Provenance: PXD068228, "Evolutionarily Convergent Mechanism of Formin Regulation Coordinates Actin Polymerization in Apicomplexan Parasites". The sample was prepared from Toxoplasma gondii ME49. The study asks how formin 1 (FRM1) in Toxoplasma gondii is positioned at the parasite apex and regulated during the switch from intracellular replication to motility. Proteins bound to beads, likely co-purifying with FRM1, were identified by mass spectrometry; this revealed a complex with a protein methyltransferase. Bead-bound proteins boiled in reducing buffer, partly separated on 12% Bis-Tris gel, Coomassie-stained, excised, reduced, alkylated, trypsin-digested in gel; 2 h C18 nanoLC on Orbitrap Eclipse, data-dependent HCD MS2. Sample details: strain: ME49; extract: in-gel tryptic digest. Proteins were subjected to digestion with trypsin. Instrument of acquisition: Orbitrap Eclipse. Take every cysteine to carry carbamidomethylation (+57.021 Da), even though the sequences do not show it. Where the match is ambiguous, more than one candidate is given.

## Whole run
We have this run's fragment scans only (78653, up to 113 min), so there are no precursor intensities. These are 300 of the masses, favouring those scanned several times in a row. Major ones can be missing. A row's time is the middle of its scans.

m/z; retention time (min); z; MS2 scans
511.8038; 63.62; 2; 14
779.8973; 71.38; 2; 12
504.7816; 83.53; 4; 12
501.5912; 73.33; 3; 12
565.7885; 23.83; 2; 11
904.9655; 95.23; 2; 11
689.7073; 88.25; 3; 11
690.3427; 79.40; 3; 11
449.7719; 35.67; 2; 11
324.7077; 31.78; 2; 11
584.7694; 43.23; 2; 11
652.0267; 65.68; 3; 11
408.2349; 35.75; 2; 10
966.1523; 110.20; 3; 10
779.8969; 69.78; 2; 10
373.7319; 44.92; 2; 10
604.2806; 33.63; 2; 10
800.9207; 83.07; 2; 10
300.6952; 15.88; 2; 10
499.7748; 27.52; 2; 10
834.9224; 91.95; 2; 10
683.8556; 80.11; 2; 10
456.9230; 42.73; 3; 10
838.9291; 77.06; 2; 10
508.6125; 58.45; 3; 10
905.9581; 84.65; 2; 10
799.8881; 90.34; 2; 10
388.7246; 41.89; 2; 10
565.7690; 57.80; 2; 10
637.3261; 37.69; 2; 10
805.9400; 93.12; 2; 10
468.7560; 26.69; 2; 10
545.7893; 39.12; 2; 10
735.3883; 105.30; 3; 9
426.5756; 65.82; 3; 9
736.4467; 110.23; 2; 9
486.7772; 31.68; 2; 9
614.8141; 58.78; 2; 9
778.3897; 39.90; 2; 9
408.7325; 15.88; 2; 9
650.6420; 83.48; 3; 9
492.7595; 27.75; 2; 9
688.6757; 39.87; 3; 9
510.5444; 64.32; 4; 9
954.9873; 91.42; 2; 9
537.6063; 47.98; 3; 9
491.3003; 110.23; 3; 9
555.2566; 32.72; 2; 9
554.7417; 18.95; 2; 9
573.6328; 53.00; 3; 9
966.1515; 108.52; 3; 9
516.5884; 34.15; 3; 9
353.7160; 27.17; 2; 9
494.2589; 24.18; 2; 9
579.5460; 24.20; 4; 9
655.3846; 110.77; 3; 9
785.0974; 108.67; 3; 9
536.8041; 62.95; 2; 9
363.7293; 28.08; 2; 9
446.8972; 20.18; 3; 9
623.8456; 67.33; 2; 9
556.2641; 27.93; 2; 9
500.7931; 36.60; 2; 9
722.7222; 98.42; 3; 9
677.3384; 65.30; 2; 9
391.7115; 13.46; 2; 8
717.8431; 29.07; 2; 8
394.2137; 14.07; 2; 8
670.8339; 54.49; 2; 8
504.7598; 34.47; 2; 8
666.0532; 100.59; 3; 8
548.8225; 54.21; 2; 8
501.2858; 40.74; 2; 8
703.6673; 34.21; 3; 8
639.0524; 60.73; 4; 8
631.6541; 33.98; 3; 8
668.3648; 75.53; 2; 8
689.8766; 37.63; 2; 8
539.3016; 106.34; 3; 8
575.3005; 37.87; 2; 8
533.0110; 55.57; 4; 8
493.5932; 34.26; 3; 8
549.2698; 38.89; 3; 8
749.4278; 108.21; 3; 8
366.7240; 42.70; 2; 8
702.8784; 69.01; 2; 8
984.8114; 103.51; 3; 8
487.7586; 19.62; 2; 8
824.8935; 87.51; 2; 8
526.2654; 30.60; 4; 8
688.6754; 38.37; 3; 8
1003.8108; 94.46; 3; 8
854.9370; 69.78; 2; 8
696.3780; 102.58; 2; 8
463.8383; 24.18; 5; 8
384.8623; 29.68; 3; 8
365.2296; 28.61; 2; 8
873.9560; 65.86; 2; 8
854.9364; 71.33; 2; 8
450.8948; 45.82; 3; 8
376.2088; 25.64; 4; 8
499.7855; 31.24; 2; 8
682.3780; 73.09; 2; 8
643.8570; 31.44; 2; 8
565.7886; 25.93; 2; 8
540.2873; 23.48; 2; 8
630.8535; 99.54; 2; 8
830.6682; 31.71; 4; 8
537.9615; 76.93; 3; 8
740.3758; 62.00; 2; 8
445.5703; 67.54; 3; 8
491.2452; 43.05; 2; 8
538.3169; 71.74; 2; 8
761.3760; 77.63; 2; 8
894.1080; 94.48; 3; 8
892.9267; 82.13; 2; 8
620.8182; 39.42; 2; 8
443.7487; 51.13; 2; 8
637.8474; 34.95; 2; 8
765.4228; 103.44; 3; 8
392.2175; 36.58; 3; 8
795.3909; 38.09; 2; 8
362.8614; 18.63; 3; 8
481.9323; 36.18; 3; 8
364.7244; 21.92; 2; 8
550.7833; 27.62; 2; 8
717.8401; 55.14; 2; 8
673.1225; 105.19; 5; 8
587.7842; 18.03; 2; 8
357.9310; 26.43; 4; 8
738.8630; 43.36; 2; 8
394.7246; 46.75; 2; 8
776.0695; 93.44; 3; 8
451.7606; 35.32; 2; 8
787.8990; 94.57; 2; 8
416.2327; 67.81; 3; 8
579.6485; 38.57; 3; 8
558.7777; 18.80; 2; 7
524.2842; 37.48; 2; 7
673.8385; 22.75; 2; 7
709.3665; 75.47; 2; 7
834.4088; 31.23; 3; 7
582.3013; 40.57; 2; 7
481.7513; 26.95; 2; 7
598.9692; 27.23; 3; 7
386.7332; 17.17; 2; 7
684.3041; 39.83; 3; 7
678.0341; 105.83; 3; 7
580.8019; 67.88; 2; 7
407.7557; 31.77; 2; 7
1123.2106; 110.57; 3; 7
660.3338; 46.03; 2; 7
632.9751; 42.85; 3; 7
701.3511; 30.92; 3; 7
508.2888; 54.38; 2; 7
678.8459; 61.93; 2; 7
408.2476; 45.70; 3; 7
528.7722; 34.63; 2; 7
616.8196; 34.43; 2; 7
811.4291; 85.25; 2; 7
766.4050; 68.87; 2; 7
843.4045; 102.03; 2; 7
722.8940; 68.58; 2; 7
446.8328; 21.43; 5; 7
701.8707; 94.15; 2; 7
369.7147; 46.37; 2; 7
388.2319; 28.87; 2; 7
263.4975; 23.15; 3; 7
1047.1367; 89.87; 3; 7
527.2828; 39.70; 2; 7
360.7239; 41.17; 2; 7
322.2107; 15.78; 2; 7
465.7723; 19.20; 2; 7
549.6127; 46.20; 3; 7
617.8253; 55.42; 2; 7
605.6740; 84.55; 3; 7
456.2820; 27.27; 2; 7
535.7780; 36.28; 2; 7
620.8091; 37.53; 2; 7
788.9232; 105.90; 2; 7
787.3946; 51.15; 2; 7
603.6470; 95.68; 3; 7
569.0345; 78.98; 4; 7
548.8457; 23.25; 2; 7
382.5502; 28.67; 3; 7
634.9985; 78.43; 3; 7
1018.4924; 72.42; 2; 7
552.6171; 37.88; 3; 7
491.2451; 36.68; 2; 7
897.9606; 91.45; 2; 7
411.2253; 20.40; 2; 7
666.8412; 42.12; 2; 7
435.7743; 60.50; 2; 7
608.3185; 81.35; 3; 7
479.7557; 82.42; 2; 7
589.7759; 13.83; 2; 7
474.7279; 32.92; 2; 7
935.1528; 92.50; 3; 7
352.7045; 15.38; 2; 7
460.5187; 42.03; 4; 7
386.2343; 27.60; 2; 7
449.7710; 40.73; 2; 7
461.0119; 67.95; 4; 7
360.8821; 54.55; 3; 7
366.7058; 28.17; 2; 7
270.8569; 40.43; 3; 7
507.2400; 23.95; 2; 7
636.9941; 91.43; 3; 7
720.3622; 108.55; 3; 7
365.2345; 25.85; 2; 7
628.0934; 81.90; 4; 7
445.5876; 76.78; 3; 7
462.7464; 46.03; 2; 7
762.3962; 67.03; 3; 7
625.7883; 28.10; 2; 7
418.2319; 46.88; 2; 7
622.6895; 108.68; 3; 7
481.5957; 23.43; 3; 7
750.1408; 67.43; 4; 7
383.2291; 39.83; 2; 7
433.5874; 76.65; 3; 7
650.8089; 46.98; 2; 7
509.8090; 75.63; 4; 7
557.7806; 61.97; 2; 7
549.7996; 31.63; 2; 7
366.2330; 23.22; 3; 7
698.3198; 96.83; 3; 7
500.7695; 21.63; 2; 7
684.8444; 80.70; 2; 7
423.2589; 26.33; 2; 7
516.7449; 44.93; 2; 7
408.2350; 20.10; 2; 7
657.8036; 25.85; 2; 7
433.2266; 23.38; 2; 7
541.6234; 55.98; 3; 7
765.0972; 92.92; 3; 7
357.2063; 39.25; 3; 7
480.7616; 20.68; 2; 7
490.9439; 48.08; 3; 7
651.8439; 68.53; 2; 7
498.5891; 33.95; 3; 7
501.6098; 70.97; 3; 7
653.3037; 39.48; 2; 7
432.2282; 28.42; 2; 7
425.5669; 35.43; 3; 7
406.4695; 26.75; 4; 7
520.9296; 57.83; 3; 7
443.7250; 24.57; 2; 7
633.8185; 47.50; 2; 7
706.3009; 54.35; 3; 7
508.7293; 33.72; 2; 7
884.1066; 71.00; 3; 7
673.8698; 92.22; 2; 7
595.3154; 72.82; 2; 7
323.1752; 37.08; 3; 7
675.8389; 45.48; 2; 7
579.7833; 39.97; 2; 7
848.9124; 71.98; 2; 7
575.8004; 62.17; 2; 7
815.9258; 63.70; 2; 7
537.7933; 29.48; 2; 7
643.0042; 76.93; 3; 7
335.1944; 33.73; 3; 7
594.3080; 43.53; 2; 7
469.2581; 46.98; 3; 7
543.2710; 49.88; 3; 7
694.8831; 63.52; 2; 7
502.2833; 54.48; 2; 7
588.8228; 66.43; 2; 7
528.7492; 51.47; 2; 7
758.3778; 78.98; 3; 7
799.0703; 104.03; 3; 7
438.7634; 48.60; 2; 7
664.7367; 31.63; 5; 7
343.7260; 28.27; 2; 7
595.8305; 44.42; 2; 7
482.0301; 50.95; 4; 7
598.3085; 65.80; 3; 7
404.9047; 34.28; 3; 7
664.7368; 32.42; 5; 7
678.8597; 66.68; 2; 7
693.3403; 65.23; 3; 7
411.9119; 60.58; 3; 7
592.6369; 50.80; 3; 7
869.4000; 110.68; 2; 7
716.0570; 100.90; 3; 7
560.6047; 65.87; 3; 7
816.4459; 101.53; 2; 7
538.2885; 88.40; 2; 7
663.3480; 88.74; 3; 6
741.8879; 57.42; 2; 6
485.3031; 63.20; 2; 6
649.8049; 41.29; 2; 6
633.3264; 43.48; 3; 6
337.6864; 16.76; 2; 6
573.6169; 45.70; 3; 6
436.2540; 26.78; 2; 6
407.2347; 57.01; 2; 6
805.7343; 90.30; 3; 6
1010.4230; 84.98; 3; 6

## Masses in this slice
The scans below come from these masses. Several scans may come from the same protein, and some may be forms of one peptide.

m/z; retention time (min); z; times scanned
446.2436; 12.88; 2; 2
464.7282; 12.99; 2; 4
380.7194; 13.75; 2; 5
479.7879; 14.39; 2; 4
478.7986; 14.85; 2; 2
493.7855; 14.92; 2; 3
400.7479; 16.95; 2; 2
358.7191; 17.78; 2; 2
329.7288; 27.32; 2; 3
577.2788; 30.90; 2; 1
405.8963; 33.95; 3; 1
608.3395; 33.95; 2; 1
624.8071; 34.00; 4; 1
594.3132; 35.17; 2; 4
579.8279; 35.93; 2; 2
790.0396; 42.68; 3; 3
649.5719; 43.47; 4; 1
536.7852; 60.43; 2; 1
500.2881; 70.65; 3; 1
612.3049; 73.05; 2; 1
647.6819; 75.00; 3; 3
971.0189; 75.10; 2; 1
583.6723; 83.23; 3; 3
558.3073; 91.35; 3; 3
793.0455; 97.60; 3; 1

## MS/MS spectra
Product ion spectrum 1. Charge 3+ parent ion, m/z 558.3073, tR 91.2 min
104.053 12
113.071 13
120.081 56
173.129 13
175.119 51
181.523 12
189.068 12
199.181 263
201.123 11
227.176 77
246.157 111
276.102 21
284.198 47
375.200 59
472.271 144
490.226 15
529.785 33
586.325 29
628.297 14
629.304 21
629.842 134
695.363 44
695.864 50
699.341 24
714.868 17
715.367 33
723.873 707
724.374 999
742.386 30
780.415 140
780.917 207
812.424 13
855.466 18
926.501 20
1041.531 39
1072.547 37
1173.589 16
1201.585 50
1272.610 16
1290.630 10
What each peak is: 175.119: y(1) | 246.157: y(2) | 375.200: y(3) | 490.226: y(4) | 472.271: y(8)++ | 529.785: y(9)++ | 586.325: y(10)++ | 629.842: y(11)++ | 695.363: y(12)++ | 723.873: y(13)++ | 780.415: y(14)++ | 227.176: b(2) | 284.198: b(3) | 629.304: y(5)-NH3 | 742.386: y(6)-NH3 | 855.466: y(7)-NH3 | 926.501: y(8)-NH3 | 1041.531: y(9)-NH3 | 714.868: y(13)-H2O++ | 715.367: y(13)-NH3++ | 199.181: a(2) | 173.129: int(SL-CO) | 189.068: int(GM) | 201.123: int(SL) | 276.102: int(GMS) | 104.053: immonium M | 695.864: y(12)++ iso1 | 724.374: y(13)++ iso1 | 780.917: y(14)++ iso1
Call: LLGMSLDALIRDEAR (high)
From: C3H1-type domain-containing protein (TGRH88_017860, A0A7J6KDC5)

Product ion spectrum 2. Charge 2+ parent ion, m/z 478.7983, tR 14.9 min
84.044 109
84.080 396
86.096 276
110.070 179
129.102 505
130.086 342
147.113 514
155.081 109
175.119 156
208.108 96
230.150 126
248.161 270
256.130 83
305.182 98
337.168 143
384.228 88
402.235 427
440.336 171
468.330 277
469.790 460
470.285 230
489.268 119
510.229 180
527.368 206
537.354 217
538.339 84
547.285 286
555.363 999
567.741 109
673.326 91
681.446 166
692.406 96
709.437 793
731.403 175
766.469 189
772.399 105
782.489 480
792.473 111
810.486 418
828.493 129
What each peak is: 147.113: y(1) | 248.161: y(2) | 305.182: y(3) | 402.235: y(4) | 489.268: y(5) | 468.330: b(4) | 555.363: b(5) | 709.437: b(7) | 810.486: b(8) | 129.102: y(1)-H2O | 130.086: y(1)-NH3 | 230.150: y(2)-H2O | 384.228: y(4)-H2O | 537.354: b(5)-H2O | 538.339: b(5)-NH3 | 692.406: b(7)-NH3 | 792.473: b(8)-H2O | 440.336: a(4) | 527.368: a(5) | 681.446: a(7) | 782.489: a(8) | 469.790: prec-H2O++ | 470.285: prec-NH3++ | 155.081: int(PG) | 256.130: int(PGT) | 84.080: immonium K-NH3 | 86.096: immonium L/I
Call: RIVVSPGTK (high)
From: C3H1-type domain-containing protein (TGRH88_017860, A0A7J6KDC5)

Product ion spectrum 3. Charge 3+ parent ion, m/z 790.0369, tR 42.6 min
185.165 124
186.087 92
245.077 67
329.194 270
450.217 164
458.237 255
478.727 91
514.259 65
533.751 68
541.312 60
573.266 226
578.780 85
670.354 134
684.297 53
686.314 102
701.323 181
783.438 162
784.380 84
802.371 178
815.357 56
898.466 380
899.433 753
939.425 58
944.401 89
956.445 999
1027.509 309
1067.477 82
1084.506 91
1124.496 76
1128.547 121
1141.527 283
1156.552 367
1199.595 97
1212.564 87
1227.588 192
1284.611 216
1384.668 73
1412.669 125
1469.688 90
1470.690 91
What each peak is: 329.194: y(3) | 458.237: y(4) | 573.266: y(5) | 701.323: y(6) | 802.371: y(7) | 899.433: y(8) | 450.217: y(8)++ | 956.445: y(9) | 478.727: y(9)++ | 1084.506: y(10) | 1141.527: y(11) | 1212.564: y(12) | 541.312: b(5) | 670.354: b(6) | 783.438: b(7) | 898.466: b(8) | 1027.509: b(9) | 514.259: b(9)++ | 1156.552: b(10) | 578.780: b(10)++ | 1227.588: b(11) | 1284.611: b(12) | 1412.669: b(13) | 1469.688: b(14) | 684.297: y(6)-NH3 | 939.425: y(9)-NH3 | 1067.477: y(10)-NH3 | 533.751: y(10)-H2O++ | 1124.496: y(11)-NH3 | 185.165: a(2) | 1199.595: a(11) | 1384.668: a(13) | 186.087: int(GQ) | 245.077: int(DE) | 1470.690: b(14) iso1
Call: LVGRDEIDEEAGQGPTQDEGPR (high)
From: C3H1-type domain-containing protein (TGRH88_017860, A0A7J6KDC5)

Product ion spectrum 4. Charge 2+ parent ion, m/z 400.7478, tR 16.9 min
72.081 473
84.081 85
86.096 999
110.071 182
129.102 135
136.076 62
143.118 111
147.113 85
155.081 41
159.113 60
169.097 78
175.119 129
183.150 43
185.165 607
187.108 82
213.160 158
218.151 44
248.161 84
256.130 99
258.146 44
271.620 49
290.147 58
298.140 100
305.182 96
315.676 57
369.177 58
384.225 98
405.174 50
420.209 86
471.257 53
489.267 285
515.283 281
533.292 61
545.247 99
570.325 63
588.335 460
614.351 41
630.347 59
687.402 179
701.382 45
Against scan 2, the neutral mass is about 156.10 Da lighter. The peaks in common include that scan's y(1), y(2), y(3) and y(5).
What each peak is: 147.113: y(1) | 248.161: y(2) | 305.182: y(3) | 489.267: y(5) | 588.335: y(6) | 687.402: y(7) | 213.160: b(2) | 129.102: y(1)-H2O | 384.225: y(4)-H2O | 471.257: y(5)-H2O | 570.325: y(6)-H2O | 185.165: a(2) | 155.081: int(PG) | 159.113: int(VS-CO) | 169.097: int(VS-H2O) | 187.108: int(VS) | 256.130: int(PGT) | 72.081: immonium V | 84.081: immonium K-NH3 | 86.096: immonium L/I
Call: IVVSPGTK (high)
From: C3H1-type domain-containing protein (TGRH88_017860, A0A7J6KDC5)

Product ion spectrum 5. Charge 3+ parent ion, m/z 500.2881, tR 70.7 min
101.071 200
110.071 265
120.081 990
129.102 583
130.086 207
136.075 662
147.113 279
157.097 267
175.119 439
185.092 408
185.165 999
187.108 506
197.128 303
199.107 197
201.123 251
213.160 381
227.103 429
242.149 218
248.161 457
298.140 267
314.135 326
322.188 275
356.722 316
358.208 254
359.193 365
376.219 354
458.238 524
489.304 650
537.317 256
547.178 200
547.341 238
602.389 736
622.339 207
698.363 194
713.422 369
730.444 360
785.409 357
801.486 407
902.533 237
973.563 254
What each peak is: 147.113: y(1) | 248.161: y(2) | 376.219: y(3) | 489.304: y(4) | 602.389: y(5) | 730.444: y(6) | 801.486: y(7) | 902.533: y(8) | 973.563: y(9) | 213.160: b(2) | 698.363: b(7) | 129.102: y(1)-H2O | 130.086: y(1)-NH3 | 358.208: y(3)-H2O | 359.193: y(3)-NH3 | 713.422: y(6)-NH3 | 356.722: y(6)-H2O++ | 185.165: a(2) | 157.097: int(SP-CO) | 185.092: int(SP) | 187.108: int(VS) | 199.107: int(PE-CO) | 227.103: int(PE) | 242.149: int(QL) | 298.140: int(PEA) | 314.135: int(SPE) | 101.071: immonium Q
Call: LVSPEATAQLLQTK (high)
From: C2 domain-containing protein (TGME49_203240, S8GE76)

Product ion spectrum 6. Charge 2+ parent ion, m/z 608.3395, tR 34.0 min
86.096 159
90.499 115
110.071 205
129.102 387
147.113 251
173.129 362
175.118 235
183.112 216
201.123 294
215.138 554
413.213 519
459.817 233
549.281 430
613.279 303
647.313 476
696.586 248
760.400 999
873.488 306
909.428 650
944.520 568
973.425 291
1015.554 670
What each peak is: 147.113: y(1) | 413.213: y(3) | 647.313: y(5) | 760.400: y(6) | 873.488: y(7) | 944.520: y(8) | 1015.554: y(9) | 201.123: b(2) | 129.102: y(1)-H2O | 183.112: b(2)-H2O | 173.129: a(2) | 86.096: immonium L/I | 110.071: immonium H
Call: VTAAILYAHEK (high)
From: C2 domain-containing protein (TGME49_203240, S8GE76)

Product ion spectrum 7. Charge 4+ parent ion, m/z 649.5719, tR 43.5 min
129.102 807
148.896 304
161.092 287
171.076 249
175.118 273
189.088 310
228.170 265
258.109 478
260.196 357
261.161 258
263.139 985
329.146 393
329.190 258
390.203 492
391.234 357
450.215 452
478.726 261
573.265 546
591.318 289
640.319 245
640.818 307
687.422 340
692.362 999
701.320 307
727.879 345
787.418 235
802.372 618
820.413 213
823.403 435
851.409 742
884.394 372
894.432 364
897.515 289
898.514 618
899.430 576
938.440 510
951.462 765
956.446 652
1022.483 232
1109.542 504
Compared with scan 3, the neutral mass is about 227.17 Da heavier. Recurring here: that scan's y(3), y(5), y(6), y(7), y(8), y(8)++, y(9) and y(9)++. Shifted by that mass, divided by the ion's charge: scan 3's b(6) to 897.515 (b(8) here), b(10)++ to 692.362 (b(12)++ here).
What each peak is: 175.118: y(1) | 329.190: y(3) | 573.265: y(5) | 701.320: y(6) | 802.372: y(7) | 899.430: y(8) | 450.215: y(8)++ | 956.446: y(9) | 478.726: y(9)++ | 228.170: b(2) | 897.515: b(8) | 692.362: b(12)++ | 727.879: b(13)++ | 820.413: b(15)++ | 938.440: y(9)-H2O | 258.109: int(EAG)
Call: VKLVGRDEIDEEAGQGPTQDEGPR (fairly high)
From: C3H1-type domain-containing protein (TGRH88_017860, A0A7J6KDC5)
Likely also present: STSAGAMTAEKPF (2+, m/z 649.31): 189.088: b(2) | 263.139: y(2) | 391.234: y(3) | 591.318: y(5) | 823.403: y(7) | 951.462: y(9)

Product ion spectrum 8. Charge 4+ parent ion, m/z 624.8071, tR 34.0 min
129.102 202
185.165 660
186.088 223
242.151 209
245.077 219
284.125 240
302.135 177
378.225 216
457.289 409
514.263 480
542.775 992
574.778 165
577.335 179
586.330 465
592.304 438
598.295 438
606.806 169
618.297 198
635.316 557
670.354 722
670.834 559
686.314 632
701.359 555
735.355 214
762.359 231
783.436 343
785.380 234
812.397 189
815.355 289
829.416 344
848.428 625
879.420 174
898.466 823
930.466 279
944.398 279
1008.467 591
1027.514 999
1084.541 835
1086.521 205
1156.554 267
Compared with scan 3, the neutral mass is about 128.11 Da heavier. Shared peaks include scan 3's b(6), b(7), b(8), b(9), b(9)++ and b(10). Moved by the same mass, divided by the ion's charge: scan 3's y(5) to 701.359 (y(6) here), y(6) to 829.416 (y(7) here), y(7) to 930.466 (y(8) here), y(9) to 1084.541 (y(10) here), y(9)++ to 542.775 (y(10)++ here).
What each peak is: 457.289: y(4) | 586.330: y(5) | 701.359: y(6) | 829.416: y(7) | 930.466: y(8) | 1084.541: y(10) | 542.775: y(10)++ | 606.806: y(11)++ | 635.316: y(12)++ | 670.834: y(13)++ | 670.354: b(6) | 783.436: b(7) | 898.466: b(8) | 1027.514: b(9) | 514.263: b(9)++ | 1156.554: b(10) | 735.355: b(14)++ | 129.102: y(1)-H2O | 812.397: y(7)-NH3 | 598.295: y(11)-NH3++ | 185.165: a(2) | 186.088: int(GQ) | 245.077: int(DE) | 284.125: int(EGP)
Call: LVGRDEIDEEAGQGPTQDEGPRK (high)
From: C3H1-type domain-containing protein (TGRH88_017860, A0A7J6KDC5)

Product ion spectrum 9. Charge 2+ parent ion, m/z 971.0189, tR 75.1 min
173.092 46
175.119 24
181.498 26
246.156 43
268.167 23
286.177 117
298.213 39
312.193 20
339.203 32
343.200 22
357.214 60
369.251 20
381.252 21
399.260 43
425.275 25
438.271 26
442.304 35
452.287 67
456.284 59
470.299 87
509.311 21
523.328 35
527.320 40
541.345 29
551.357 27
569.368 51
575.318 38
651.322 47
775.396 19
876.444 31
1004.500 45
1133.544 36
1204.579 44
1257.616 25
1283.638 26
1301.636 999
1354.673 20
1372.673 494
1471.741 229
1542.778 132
What each peak is: 175.119: y(1) | 246.156: y(2) | 575.318: y(5) | 775.396: y(7) | 876.444: y(8) | 1004.500: y(9) | 1133.544: y(10) | 1204.579: y(11) | 1301.636: y(12) | 651.322: y(12)++ | 1372.673: y(13) | 1471.741: y(14) | 1542.778: y(15) | 173.092: b(2) | 286.177: b(3) | 399.260: b(4) | 470.299: b(5) | 569.368: b(6) | 1354.673: y(13)-H2O | 268.167: b(3)-H2O | 381.252: b(4)-H2O | 452.287: b(5)-H2O | 551.357: b(6)-H2O | 442.304: a(5) | 298.213: int(ALL) | 339.203: int(AVAP) | 369.251: int(ALLA)
Call: TALLAVAPAEQTAETVEAR (high)
From: C3H1-type domain-containing protein (TGRH88_017860, A0A7J6KDC5)

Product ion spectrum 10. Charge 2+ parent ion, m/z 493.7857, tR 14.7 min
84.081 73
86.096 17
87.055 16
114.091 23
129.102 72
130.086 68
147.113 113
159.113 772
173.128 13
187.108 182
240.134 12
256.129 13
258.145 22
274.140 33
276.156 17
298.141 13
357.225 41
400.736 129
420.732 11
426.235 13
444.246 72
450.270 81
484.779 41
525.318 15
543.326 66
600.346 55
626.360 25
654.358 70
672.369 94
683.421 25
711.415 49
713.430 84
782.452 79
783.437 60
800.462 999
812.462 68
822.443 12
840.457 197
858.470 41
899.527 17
What each peak is: 147.113: y(1) | 276.156: y(2) | 444.246: y(4) | 600.346: y(5) | 713.430: y(6) | 800.462: y(7) | 400.736: y(7)++ | 899.527: y(8) | 450.270: y(8)++ | 187.108: b(2) | 274.140: b(3) | 543.326: b(5) | 711.415: b(7) | 840.457: b(8) | 420.732: b(8)++ | 129.102: y(1)-H2O | 130.086: y(1)-NH3 | 258.145: y(2)-H2O | 426.235: y(4)-H2O | 782.452: y(7)-H2O | 783.437: y(7)-NH3 | 256.129: b(3)-H2O | 525.318: b(5)-H2O | 822.443: b(8)-H2O | 159.113: a(2) | 683.421: a(7) | 812.462: a(8) | 484.779: prec-H2O++ | 298.141: int(PAE) | 357.225: int(SLR) | 84.081: immonium K-NH3 | 86.096: immonium L/I
Call: SVSLRPAEK (high)
From: C3H1-type domain-containing protein (TGRH88_017860, A0A7J6KDC5)

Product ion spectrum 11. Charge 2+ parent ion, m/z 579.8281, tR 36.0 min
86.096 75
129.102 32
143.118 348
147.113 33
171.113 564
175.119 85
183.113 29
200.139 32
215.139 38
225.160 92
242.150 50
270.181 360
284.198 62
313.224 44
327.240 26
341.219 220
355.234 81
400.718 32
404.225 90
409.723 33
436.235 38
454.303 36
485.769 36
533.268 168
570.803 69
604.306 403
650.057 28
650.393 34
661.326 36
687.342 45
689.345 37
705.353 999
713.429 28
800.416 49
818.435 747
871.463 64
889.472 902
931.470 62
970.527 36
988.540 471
What each peak is: 175.119: y(1) | 404.225: y(3) | 533.268: y(4) | 604.306: y(5) | 705.353: y(6) | 818.435: y(7) | 409.723: y(7)++ | 889.472: y(8) | 988.540: y(9) | 171.113: b(2) | 270.181: b(3) | 341.219: b(4) | 454.303: b(5) | 687.342: y(6)-H2O | 400.718: y(7)-H2O++ | 871.463: y(8)-H2O | 436.235: y(8)-H2O++ | 970.527: y(9)-H2O | 485.769: y(9)-H2O++ | 143.118: a(2) | 313.224: a(4) | 215.139: int(LT) | 284.198: int(VAL) | 86.096: immonium L/I
Call: AVVALTAETQR (high)
From: C3H1-type domain-containing protein (TGRH88_017860, A0A7J6KDC5)

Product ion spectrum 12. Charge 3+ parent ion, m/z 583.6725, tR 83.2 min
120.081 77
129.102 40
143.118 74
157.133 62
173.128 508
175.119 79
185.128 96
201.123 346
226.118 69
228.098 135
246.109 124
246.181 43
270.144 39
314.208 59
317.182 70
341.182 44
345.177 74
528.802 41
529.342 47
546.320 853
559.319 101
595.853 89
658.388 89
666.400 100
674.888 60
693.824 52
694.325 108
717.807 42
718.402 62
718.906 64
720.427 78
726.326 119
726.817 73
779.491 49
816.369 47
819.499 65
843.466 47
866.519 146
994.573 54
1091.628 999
What each peak is: 175.119: y(1) | 529.342: y(4) | 666.400: y(5) | 779.491: y(6) | 866.519: y(7) | 994.573: y(8) | 1091.628: y(9) | 546.320: y(9)++ | 595.853: y(10)++ | 674.888: y(12)++ | 718.402: y(13)++ | 201.123: b(2) | 314.208: b(3) | 658.388: b(7) | 173.128: a(2) | 226.118: int(PQ) | 228.098: int(SSA-H2O) | 246.109: int(SSA) | 345.177: int(SSAV) | 718.906: y(13)++ iso1
Call: SLLSSAVPQSLHLQLR (high)
From: C2 domain-containing protein (TGME49_203240, S8GE76)

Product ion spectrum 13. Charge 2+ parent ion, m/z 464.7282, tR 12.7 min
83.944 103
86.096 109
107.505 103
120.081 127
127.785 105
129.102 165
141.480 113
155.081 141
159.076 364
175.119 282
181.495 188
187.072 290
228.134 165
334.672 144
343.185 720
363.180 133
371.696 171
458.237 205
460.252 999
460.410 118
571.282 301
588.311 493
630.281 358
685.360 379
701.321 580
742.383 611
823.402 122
What each peak is: 175.119: y(1) | 460.252: y(4) | 588.311: y(5) | 685.360: y(6) | 343.185: y(6)++ | 742.383: y(7) | 371.696: y(7)++ | 187.072: b(2) | 571.282: y(5)-NH3 | 334.672: y(6)-NH3++ | 363.180: y(7)-NH3++ | 159.076: a(2) | 155.081: int(GP)
Call: DAGPQGVER (high)
From: C3H1-type domain-containing protein (TGRH88_017860, A0A7J6KDC5)
Likely also present: AGVAGDDAPR (2+, m/z 464.73): 228.134: b(3) | 458.237: y(4) | 630.281: y(6) | 701.321: y(7)

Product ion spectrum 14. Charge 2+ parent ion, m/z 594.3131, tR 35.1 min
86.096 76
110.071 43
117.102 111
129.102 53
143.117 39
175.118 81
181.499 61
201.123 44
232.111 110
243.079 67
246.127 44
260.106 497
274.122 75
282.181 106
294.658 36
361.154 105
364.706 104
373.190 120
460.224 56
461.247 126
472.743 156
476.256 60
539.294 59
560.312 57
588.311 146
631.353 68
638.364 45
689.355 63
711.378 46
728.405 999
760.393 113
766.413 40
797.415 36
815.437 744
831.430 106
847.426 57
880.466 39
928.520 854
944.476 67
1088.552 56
What each peak is: 175.118: y(1) | 461.247: y(4) | 560.312: y(5) | 631.353: y(6) | 728.405: y(7) | 364.706: y(7)++ | 815.437: y(8) | 928.520: y(9) | 1088.552: y(10) | 260.106: b(2) | 373.190: b(3) | 460.224: b(4) | 711.378: y(7)-NH3 | 232.111: a(2) | 201.123: int(LS) | 246.127: int(CL-CO) | 274.122: int(CL) | 361.154: int(CLS) | 86.096: immonium L/I
Call: VCLSPAVGTQR (high)
From: C3H1-type domain-containing protein (TGRH88_017860, A0A7J6KDC5)

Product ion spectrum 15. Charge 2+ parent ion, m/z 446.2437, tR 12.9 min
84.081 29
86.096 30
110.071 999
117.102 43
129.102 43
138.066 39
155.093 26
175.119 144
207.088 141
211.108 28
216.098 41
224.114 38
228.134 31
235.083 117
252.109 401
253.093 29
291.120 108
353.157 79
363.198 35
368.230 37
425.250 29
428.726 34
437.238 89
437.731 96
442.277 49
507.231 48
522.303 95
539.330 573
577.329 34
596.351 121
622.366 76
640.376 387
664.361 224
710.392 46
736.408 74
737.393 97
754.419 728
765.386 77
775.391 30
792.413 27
What each peak is: 175.119: y(1) | 442.277: y(4) | 539.330: y(5) | 640.376: y(6) | 754.419: y(7) | 252.109: b(2) | 353.157: b(3) | 507.231: b(5) | 368.230: y(3)-NH3 | 425.250: y(4)-NH3 | 522.303: y(5)-NH3 | 622.366: y(6)-H2O | 736.408: y(7)-H2O | 737.393: y(7)-NH3 | 235.083: b(2)-NH3 | 224.114: a(2) | 437.238: prec-H2O++ | 437.731: prec-NH3++ | 216.098: int(NT) | 86.096: immonium L/I | 110.071: immonium H
Call: HNTPGPLR (high)
From: C3H1-type domain-containing protein (TGRH88_017860, A0A7J6KDC5)

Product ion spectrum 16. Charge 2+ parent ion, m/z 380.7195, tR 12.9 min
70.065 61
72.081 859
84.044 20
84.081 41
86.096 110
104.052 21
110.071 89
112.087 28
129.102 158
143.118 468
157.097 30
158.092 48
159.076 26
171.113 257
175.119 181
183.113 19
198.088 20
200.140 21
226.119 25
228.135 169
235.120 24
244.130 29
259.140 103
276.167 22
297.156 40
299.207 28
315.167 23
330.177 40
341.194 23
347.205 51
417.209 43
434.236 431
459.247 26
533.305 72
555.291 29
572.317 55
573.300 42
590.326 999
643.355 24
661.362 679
What each peak is: 175.119: y(1) | 276.167: y(2) | 347.205: y(3) | 434.236: y(4) | 533.305: y(5) | 590.326: y(6) | 661.362: y(7) | 171.113: b(2) | 228.135: b(3) | 158.092: y(1)-NH3 | 259.140: y(2)-NH3 | 330.177: y(3)-NH3 | 417.209: y(4)-NH3 | 572.317: y(6)-H2O | 573.300: y(6)-NH3 | 643.355: y(7)-H2O | 143.118: a(2) | 200.140: a(3) | 129.102: int(GV-CO) | 157.097: int(GV) | 159.076: int(SA) | 226.119: int(GVS-H2O) | 244.130: int(GVS) | 315.167: int(AGVS) | 72.081: immonium V | 112.087: immonium R-NH3
Call: VAGVSATR (high)
From: C3H1-type domain-containing protein (TGRH88_017860, A0A7J6KDC5)

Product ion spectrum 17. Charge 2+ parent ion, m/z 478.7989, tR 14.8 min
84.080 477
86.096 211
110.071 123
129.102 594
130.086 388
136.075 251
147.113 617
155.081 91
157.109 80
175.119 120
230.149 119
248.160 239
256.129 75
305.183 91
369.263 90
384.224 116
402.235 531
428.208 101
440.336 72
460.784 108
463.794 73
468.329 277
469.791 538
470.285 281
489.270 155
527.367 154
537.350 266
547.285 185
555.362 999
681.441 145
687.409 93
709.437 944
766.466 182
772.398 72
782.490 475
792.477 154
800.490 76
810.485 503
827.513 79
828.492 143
Same precursor as scan 2 and at about the same time. Shared peaks include scan 2's b(5), b(7), b(8), y(1), y(2), y(3), y(4) and y(5).
What each peak is: 147.113: y(1) | 248.160: y(2) | 305.183: y(3) | 402.235: y(4) | 489.270: y(5) | 687.409: y(7) | 800.490: y(8) | 369.263: b(3) | 468.329: b(4) | 555.362: b(5) | 709.437: b(7) | 810.485: b(8) | 129.102: y(1)-H2O | 130.086: y(1)-NH3 | 230.149: y(2)-H2O | 384.224: y(4)-H2O | 537.350: b(5)-H2O | 792.477: b(8)-H2O | 440.336: a(4) | 527.367: a(5) | 681.441: a(7) | 782.490: a(8) | 469.791: prec-H2O++ | 470.285: prec-NH3++ | 155.081: int(PG) | 256.129: int(PGT) | 84.080: immonium K-NH3 | 86.096: immonium L/I
Call: RIVVSPGTK (high)
From: C3H1-type domain-containing protein (TGRH88_017860, A0A7J6KDC5)

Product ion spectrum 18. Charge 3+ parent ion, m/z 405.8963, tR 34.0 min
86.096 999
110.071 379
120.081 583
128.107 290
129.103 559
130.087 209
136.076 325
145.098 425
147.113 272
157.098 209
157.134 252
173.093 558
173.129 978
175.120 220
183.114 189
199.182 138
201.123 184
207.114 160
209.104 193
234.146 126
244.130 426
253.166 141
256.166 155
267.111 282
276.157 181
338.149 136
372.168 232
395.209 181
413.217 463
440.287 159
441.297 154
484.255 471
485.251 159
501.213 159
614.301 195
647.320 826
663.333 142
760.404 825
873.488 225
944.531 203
The same neutral mass as scan 6, in a different charge state and at about the same time. The peaks in common include that scan's b(2), y(1), y(3), y(5), y(6), y(7) and y(8).
What each peak is: 147.113: y(1) | 276.157: y(2) | 413.217: y(3) | 207.114: y(3)++ | 484.255: y(4) | 647.320: y(5) | 760.404: y(6) | 873.488: y(7) | 944.531: y(8) | 201.123: b(2) | 129.103: y(1)-H2O | 130.087: y(1)-NH3 | 395.209: y(3)-H2O | 183.114: b(2)-H2O | 173.129: a(2) | 145.098: int(TA-CO) | 173.093: int(TA) | 209.104: int(AH) | 244.130: int(TAA) | 256.166: int(AAI) | 267.111: int(HE) | 338.149: int(AHE) | 372.168: int(YAH) | 485.251: int(LYAH) | 501.213: int(YAHE) | 86.096: immonium L/I | 110.071: immonium H | 136.076: immonium Y
Call: VTAAILYAHEK (high)
From: C2 domain-containing protein (TGME49_203240, S8GE76)

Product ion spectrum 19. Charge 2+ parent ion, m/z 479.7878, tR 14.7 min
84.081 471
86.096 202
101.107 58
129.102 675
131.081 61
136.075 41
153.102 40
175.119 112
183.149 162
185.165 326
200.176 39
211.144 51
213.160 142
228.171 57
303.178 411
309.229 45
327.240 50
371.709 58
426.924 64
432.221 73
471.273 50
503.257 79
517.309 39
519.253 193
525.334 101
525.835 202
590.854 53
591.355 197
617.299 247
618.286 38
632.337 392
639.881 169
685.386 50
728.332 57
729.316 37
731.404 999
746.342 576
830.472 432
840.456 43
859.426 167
What each peak is: 175.119: y(1) | 303.178: y(3) | 519.253: y(5) | 632.337: y(6) | 731.404: y(7) | 830.472: y(8) | 228.171: b(2) | 327.240: b(3) | 211.144: b(2)-NH3 | 309.229: b(3)-H2O | 101.107: a(1) | 200.176: a(2) | 471.273: prec-NH3++ | 185.165: int(VL-CO) | 213.160: int(VL) | 84.081: immonium K-NH3 | 86.096: immonium L/I
Call: KVVLTDGAR (high)
From: C3H1-type domain-containing protein (TGRH88_017860, A0A7J6KDC5)

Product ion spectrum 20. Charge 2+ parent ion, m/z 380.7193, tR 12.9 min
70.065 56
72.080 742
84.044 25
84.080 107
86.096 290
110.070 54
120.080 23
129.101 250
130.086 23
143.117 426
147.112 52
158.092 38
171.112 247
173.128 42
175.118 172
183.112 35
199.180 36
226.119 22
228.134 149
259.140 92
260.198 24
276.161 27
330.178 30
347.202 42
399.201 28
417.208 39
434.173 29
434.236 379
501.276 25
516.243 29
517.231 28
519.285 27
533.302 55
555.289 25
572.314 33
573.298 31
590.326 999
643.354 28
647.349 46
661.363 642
The same precursor as scan 16 and at about the same time. Recurring here: scan 16's b(3), y(1), y(2), y(3), y(4), y(5), y(6) and y(7).
What each peak is: 175.118: y(1) | 276.161: y(2) | 347.202: y(3) | 434.236: y(4) | 533.302: y(5) | 590.326: y(6) | 661.363: y(7) | 171.112: b(2) | 228.134: b(3) | 158.092: y(1)-NH3 | 259.140: y(2)-NH3 | 330.178: y(3)-NH3 | 417.208: y(4)-NH3 | 572.314: y(6)-H2O | 573.298: y(6)-NH3 | 643.354: y(7)-H2O | 143.117: a(2) | 72.080: immonium V
Call: VAGVSATR (high)
From: C3H1-type domain-containing protein (TGRH88_017860, A0A7J6KDC5)

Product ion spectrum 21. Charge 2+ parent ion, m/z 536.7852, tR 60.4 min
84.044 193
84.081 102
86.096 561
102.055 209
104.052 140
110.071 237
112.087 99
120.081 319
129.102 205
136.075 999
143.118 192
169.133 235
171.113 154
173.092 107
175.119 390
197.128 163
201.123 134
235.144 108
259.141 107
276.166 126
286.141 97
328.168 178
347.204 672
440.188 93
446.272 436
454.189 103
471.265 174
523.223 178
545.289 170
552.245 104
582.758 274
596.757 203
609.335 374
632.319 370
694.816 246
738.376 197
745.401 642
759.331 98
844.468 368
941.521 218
What each peak is: 175.119: y(1) | 545.289: y(4) | 632.319: y(5) | 745.401: y(6) | 844.468: y(7) | 941.521: y(8) | 471.265: y(8)++ | 328.168: b(3) | 86.096: immonium L/I | 104.052: immonium M | 112.087: immonium R-NH3
Call: MPVLSPCLR (high)
From: C2 domain-containing protein (TGME49_203240, S8GE76)

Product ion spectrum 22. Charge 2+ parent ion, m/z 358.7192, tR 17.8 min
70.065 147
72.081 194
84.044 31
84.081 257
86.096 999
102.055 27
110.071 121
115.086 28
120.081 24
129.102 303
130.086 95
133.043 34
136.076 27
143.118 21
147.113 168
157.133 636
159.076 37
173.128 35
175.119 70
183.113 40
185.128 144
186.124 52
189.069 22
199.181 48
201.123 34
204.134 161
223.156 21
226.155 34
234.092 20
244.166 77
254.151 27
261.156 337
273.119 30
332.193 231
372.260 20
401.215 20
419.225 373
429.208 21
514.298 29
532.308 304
What each peak is: 147.113: y(1) | 204.134: y(2) | 261.156: y(3) | 332.193: y(4) | 419.225: y(5) | 532.308: y(6) | 185.128: b(2) | 129.102: y(1)-H2O | 130.086: y(1)-NH3 | 186.124: y(2)-H2O | 401.215: y(5)-H2O | 514.298: y(6)-H2O | 157.133: a(2) | 159.076: int(SA) | 173.128: int(LS-CO) | 183.113: int(LS-H2O) | 201.123: int(LS) | 273.119: int(SAGG) | 84.081: immonium K-NH3 | 86.096: immonium L/I
Call: ALLSAGGK (high)
From: C3H1-type domain-containing protein (TGRH88_017860, A0A7J6KDC5)

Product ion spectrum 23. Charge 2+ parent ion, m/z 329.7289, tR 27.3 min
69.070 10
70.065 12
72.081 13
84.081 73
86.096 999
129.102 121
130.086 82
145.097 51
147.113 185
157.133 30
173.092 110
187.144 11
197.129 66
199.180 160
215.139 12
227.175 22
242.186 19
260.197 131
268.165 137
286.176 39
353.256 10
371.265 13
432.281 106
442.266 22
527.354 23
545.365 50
What each peak is: no assignments
Call: unidentified

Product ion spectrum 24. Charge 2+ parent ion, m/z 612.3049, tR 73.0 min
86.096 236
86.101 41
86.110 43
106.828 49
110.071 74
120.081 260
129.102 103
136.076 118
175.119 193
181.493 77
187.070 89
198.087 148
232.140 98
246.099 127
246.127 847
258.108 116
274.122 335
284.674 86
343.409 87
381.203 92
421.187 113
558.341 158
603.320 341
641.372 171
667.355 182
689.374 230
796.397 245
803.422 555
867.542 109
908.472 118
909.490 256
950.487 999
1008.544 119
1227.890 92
What each peak is: 175.119: y(1) | 232.140: y(2) | 558.341: y(5) | 689.374: y(6) | 803.422: y(7) | 950.487: y(8) | 274.122: b(2) | 421.187: b(3) | 246.127: a(2) | 86.096: immonium L/I | 120.081: immonium F
Call: CLFNMQVVGR (high)
From: C2 domain-containing protein (TGME49_203240, S8GE76)

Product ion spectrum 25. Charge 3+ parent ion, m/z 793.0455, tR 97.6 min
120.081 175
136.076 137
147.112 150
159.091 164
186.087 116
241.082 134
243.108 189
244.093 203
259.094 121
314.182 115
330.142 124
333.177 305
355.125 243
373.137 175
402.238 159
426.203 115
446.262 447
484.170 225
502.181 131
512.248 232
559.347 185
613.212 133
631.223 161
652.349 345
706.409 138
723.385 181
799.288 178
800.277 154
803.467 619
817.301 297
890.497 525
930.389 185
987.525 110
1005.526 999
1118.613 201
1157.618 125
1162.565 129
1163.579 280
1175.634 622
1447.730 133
What each peak is: 147.112: y(1) | 333.177: y(3) | 446.262: y(4) | 559.347: y(5) | 706.409: y(6) | 803.467: y(7) | 402.238: y(7)++ | 890.497: y(8) | 1005.526: y(9) | 1118.613: y(10) | 1175.634: y(11) | 652.349: y(12)++ | 1447.730: y(14) | 259.094: b(2) | 373.137: b(3) | 502.181: b(4) | 631.223: b(5) | 817.301: b(6) | 930.389: b(7) | 987.525: y(9)-H2O | 1157.618: y(11)-H2O | 241.082: b(2)-H2O | 355.125: b(3)-H2O | 484.170: b(4)-H2O | 613.212: b(5)-H2O | 799.288: b(6)-H2O | 800.277: b(6)-NH3 | 186.087: int(GQ) | 243.108: int(GQG) | 244.093: int(EN) | 330.142: int(SGQG) | 120.081: immonium F | 159.091: immonium W
Call: EENEEWISGQGLDSPFILGEK (high)
From: C2 domain-containing protein (TGME49_203240, S8GE76)

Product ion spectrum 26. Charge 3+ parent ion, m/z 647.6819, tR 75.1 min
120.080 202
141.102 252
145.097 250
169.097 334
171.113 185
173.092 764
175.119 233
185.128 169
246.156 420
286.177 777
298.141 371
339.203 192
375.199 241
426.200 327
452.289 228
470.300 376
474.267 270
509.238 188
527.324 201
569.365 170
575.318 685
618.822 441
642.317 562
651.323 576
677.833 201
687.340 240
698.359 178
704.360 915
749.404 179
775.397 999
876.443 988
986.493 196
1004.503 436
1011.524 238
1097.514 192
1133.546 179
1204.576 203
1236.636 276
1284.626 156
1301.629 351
Same neutral mass as scan 9, at another charge and at about the same time. Shared peaks include scan 9's y(5), y(7), y(8), y(9), y(10), y(11), y(12) and y(12)++.
What each peak is: 175.119: y(1) | 246.156: y(2) | 375.199: y(3) | 474.267: y(4) | 575.318: y(5) | 704.360: y(6) | 775.397: y(7) | 876.443: y(8) | 1004.503: y(9) | 1133.546: y(10) | 1204.576: y(11) | 1301.629: y(12) | 651.323: y(12)++ | 173.092: b(2) | 286.177: b(3) | 470.300: b(5) | 569.365: b(6) | 687.340: y(6)-NH3 | 986.493: y(9)-H2O | 1284.626: y(12)-NH3 | 642.317: y(12)-H2O++ | 677.833: y(13)-H2O++ | 452.289: b(5)-H2O | 145.097: a(2) | 141.102: int(AP-CO) | 169.097: int(AP) | 171.113: int(AV) | 185.128: int(AL) | 298.141: int(PAE) | 339.203: int(AVAP) | 426.200: int(PAEQ)
Call: TALLAVAPAEQTAETVEAR (high)
From: C3H1-type domain-containing protein (TGRH88_017860, A0A7J6KDC5)

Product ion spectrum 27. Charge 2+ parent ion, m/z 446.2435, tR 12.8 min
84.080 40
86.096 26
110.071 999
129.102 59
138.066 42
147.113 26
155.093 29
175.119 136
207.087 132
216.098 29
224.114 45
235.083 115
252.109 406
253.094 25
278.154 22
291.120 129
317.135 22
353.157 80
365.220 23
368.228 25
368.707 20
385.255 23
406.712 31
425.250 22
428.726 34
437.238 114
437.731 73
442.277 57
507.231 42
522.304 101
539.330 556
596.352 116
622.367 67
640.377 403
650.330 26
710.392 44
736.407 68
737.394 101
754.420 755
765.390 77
Same precursor as scan 15 and at about the same time. Recurring here: that scan's b(2), b(3), b(5), y(1), y(4), y(5), y(6) and y(7).
What each peak is: 175.119: y(1) | 385.255: y(3) | 442.277: y(4) | 539.330: y(5) | 640.377: y(6) | 754.420: y(7) | 252.109: b(2) | 353.157: b(3) | 507.231: b(5) | 368.228: y(3)-NH3 | 425.250: y(4)-NH3 | 522.304: y(5)-NH3 | 622.367: y(6)-H2O | 736.407: y(7)-H2O | 737.394: y(7)-NH3 | 368.707: y(7)-H2O++ | 235.083: b(2)-NH3 | 224.114: a(2) | 437.238: prec-H2O++ | 437.731: prec-NH3++ | 216.098: int(NT) | 365.220: int(PGPL) | 86.096: immonium L/I | 110.071: immonium H
Call: HNTPGPLR (high)
From: C3H1-type domain-containing protein (TGRH88_017860, A0A7J6KDC5)

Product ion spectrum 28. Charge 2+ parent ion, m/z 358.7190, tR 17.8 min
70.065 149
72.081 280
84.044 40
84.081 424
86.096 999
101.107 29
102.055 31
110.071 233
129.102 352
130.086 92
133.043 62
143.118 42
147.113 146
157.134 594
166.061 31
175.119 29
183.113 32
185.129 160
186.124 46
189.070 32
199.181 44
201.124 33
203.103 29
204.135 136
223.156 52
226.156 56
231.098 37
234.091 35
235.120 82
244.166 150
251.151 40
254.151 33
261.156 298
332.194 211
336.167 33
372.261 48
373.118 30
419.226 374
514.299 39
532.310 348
The same precursor as scan 22 and at about the same time. The peaks in common include that scan's b(2), y(1), y(2), y(3), y(4), y(5) and y(6).
What each peak is: 147.113: y(1) | 204.135: y(2) | 261.156: y(3) | 332.194: y(4) | 419.226: y(5) | 532.310: y(6) | 185.129: b(2) | 129.102: y(1)-H2O | 130.086: y(1)-NH3 | 186.124: y(2)-H2O | 514.299: y(6)-H2O | 157.134: a(2) | 183.113: int(LS-H2O) | 201.124: int(LS) | 84.081: immonium K-NH3 | 86.096: immonium L/I | 101.107: immonium K
Call: ALLSAGGK (high)
From: C3H1-type domain-containing protein (TGRH88_017860, A0A7J6KDC5)

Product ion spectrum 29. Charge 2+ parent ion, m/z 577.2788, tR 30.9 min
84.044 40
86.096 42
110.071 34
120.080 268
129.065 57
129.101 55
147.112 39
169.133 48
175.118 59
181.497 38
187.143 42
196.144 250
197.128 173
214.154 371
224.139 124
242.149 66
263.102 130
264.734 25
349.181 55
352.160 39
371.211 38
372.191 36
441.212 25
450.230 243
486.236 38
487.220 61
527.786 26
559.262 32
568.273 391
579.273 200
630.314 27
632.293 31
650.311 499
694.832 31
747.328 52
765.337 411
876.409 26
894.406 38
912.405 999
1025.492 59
What each peak is: 175.118: y(1) | 349.181: y(3) | 450.230: y(4) | 579.273: y(5) | 650.311: y(6) | 765.337: y(7) | 912.405: y(8) | 1025.492: y(9) | 242.149: b(2) | 747.328: y(7)-H2O | 224.139: b(2)-H2O | 371.211: b(3)-H2O | 372.191: b(3)-NH3 | 486.236: b(4)-H2O | 487.220: b(4)-NH3 | 214.154: a(2) | 568.273: prec-H2O++ | 263.102: int(FD) | 84.044: immonium E-H2O | 86.096: immonium L/I | 120.080: immonium F
Call: QIFDAETSSR (high)
From: C2 domain-containing protein (TGME49_203240, S8GE76)

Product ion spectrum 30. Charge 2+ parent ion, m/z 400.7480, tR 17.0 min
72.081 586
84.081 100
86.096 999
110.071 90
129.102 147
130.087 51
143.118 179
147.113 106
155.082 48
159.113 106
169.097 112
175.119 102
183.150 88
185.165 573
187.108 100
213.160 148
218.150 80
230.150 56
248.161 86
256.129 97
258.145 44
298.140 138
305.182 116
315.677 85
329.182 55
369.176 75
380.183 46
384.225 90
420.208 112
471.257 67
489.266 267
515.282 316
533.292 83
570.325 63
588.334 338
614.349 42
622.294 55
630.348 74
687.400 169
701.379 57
Same precursor as scan 4 and at about the same time. The peaks in common include scan 4's b(2), y(1), y(2), y(3), y(5), y(6) and y(7).
What each peak is: 147.113: y(1) | 248.161: y(2) | 305.182: y(3) | 489.266: y(5) | 588.334: y(6) | 687.400: y(7) | 213.160: b(2) | 129.102: y(1)-H2O | 130.087: y(1)-NH3 | 230.150: y(2)-H2O | 384.225: y(4)-H2O | 471.257: y(5)-H2O | 570.325: y(6)-H2O | 185.165: a(2) | 155.082: int(PG) | 159.113: int(VS-CO) | 169.097: int(VS-H2O) | 187.108: int(VS) | 256.129: int(PGT) | 72.081: immonium V | 84.081: immonium K-NH3 | 86.096: immonium L/I
Call: IVVSPGTK (high)
From: C3H1-type domain-containing protein (TGRH88_017860, A0A7J6KDC5)

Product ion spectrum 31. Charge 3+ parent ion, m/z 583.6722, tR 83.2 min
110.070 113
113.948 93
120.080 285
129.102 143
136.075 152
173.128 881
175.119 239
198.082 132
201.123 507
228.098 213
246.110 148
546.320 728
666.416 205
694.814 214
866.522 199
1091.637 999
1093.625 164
Same precursor as scan 12 and at about the same time. Shared peaks include scan 12's b(2), y(1), y(7), y(9) and y(9)++.
What each peak is: 175.119: y(1) | 866.522: y(7) | 1091.637: y(9) | 546.320: y(9)++ | 201.123: b(2) | 173.128: a(2) | 228.098: int(SSA-H2O) | 246.110: int(SSA) | 110.070: immonium H
Call: SLLSSAVPQSLHLQLR (fairly high)
From: C2 domain-containing protein (TGME49_203240, S8GE76)

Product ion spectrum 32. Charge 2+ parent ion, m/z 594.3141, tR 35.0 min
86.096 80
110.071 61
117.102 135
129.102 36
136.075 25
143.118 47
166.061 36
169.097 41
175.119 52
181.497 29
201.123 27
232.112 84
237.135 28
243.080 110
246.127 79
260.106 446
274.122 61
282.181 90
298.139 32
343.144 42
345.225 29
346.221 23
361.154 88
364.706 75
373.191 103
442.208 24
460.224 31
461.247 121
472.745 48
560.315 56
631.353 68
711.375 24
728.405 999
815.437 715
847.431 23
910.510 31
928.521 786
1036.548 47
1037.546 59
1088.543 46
Same precursor as scan 14 and at about the same time. Shared peaks include that scan's y(4), y(5), y(6), y(7), y(7)++, y(8), y(9) and y(10).
What each peak is: 175.119: y(1) | 461.247: y(4) | 560.315: y(5) | 631.353: y(6) | 728.405: y(7) | 364.706: y(7)++ | 815.437: y(8) | 928.521: y(9) | 1088.543: y(10) | 260.106: b(2) | 373.191: b(3) | 460.224: b(4) | 711.375: y(7)-NH3 | 910.510: y(9)-H2O | 442.208: b(4)-H2O | 232.112: a(2) | 169.097: int(PA) | 201.123: int(LS) | 246.127: int(CL-CO) | 274.122: int(CL) | 343.144: int(CLS-H2O) | 361.154: int(CLS) | 86.096: immonium L/I
Call: VCLSPAVGTQR (high)
From: C3H1-type domain-containing protein (TGRH88_017860, A0A7J6KDC5)

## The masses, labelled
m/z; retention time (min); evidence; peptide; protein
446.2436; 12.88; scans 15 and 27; HNTPGPLR; C3H1-type domain-containing protein (A0A7J6KDC5)
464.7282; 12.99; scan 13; DAGPQGVER; C3H1-type domain-containing protein (A0A7J6KDC5)
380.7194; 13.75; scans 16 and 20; VAGVSATR; C3H1-type domain-containing protein (A0A7J6KDC5)
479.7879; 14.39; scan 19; KVVLTDGAR; C3H1-type domain-containing protein (A0A7J6KDC5)
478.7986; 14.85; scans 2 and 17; RIVVSPGTK; C3H1-type domain-containing protein (A0A7J6KDC5)
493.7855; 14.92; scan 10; SVSLRPAEK; C3H1-type domain-containing protein (A0A7J6KDC5)
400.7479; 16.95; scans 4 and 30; IVVSPGTK; C3H1-type domain-containing protein (A0A7J6KDC5)
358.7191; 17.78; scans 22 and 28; ALLSAGGK; C3H1-type domain-containing protein (A0A7J6KDC5)
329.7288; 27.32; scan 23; not assigned; -
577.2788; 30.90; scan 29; QIFDAETSSR; C2 domain-containing protein (S8GE76)
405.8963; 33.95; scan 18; VTAAILYAHEK; C2 domain-containing protein (S8GE76)
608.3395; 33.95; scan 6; VTAAILYAHEK; C2 domain-containing protein (S8GE76)
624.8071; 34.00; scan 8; LVGRDEIDEEAGQGPTQDEGPRK; C3H1-type domain-containing protein (A0A7J6KDC5)
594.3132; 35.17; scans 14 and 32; VCLSPAVGTQR; C3H1-type domain-containing protein (A0A7J6KDC5)
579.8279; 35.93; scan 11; AVVALTAETQR; C3H1-type domain-containing protein (A0A7J6KDC5)
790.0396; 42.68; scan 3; LVGRDEIDEEAGQGPTQDEGPR; C3H1-type domain-containing protein (A0A7J6KDC5)
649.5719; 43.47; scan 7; VKLVGRDEIDEEAGQGPTQDEGPR; C3H1-type domain-containing protein (A0A7J6KDC5)
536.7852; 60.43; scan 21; MPVLSPCLR; C2 domain-containing protein (S8GE76)
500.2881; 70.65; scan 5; LVSPEATAQLLQTK; C2 domain-containing protein (S8GE76)
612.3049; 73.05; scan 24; CLFNMQVVGR; C2 domain-containing protein (S8GE76)
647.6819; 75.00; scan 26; TALLAVAPAEQTAETVEAR; C3H1-type domain-containing protein (A0A7J6KDC5)
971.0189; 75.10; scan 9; TALLAVAPAEQTAETVEAR; C3H1-type domain-containing protein (A0A7J6KDC5)
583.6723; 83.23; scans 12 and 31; SLLSSAVPQSLHLQLR; C2 domain-containing protein (S8GE76)
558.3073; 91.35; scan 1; LLGMSLDALIRDEAR; C3H1-type domain-containing protein (A0A7J6KDC5)
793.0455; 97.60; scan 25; EENEEWISGQGLDSPFILGEK; C2 domain-containing protein (S8GE76)

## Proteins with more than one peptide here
- Scans 1, 2, 3, 4, 7, 8, 9, 10, 11, 13, 14, 15, 16, 17, 19, 20, 22, 26, 27, 28, 30 and 32: 15 peptides of C3H1-type domain-containing protein (TGRH88_017860, A0A7J6KDC5). These scans cover residues 17-24, 29-39, 52-79, 83-97, 110-117, 123-131, 184-200 and 258-301 of its 1403 residues.
- Scans 5, 6, 12, 18, 21, 24, 25, 29 and 31: 7 peptides of C2 domain-containing protein (TGME49_203240, S8GE76). These scans cover residues 258-278, 280-303, 422-431, 620-635, 644-654 and 700-708 of its 739 residues.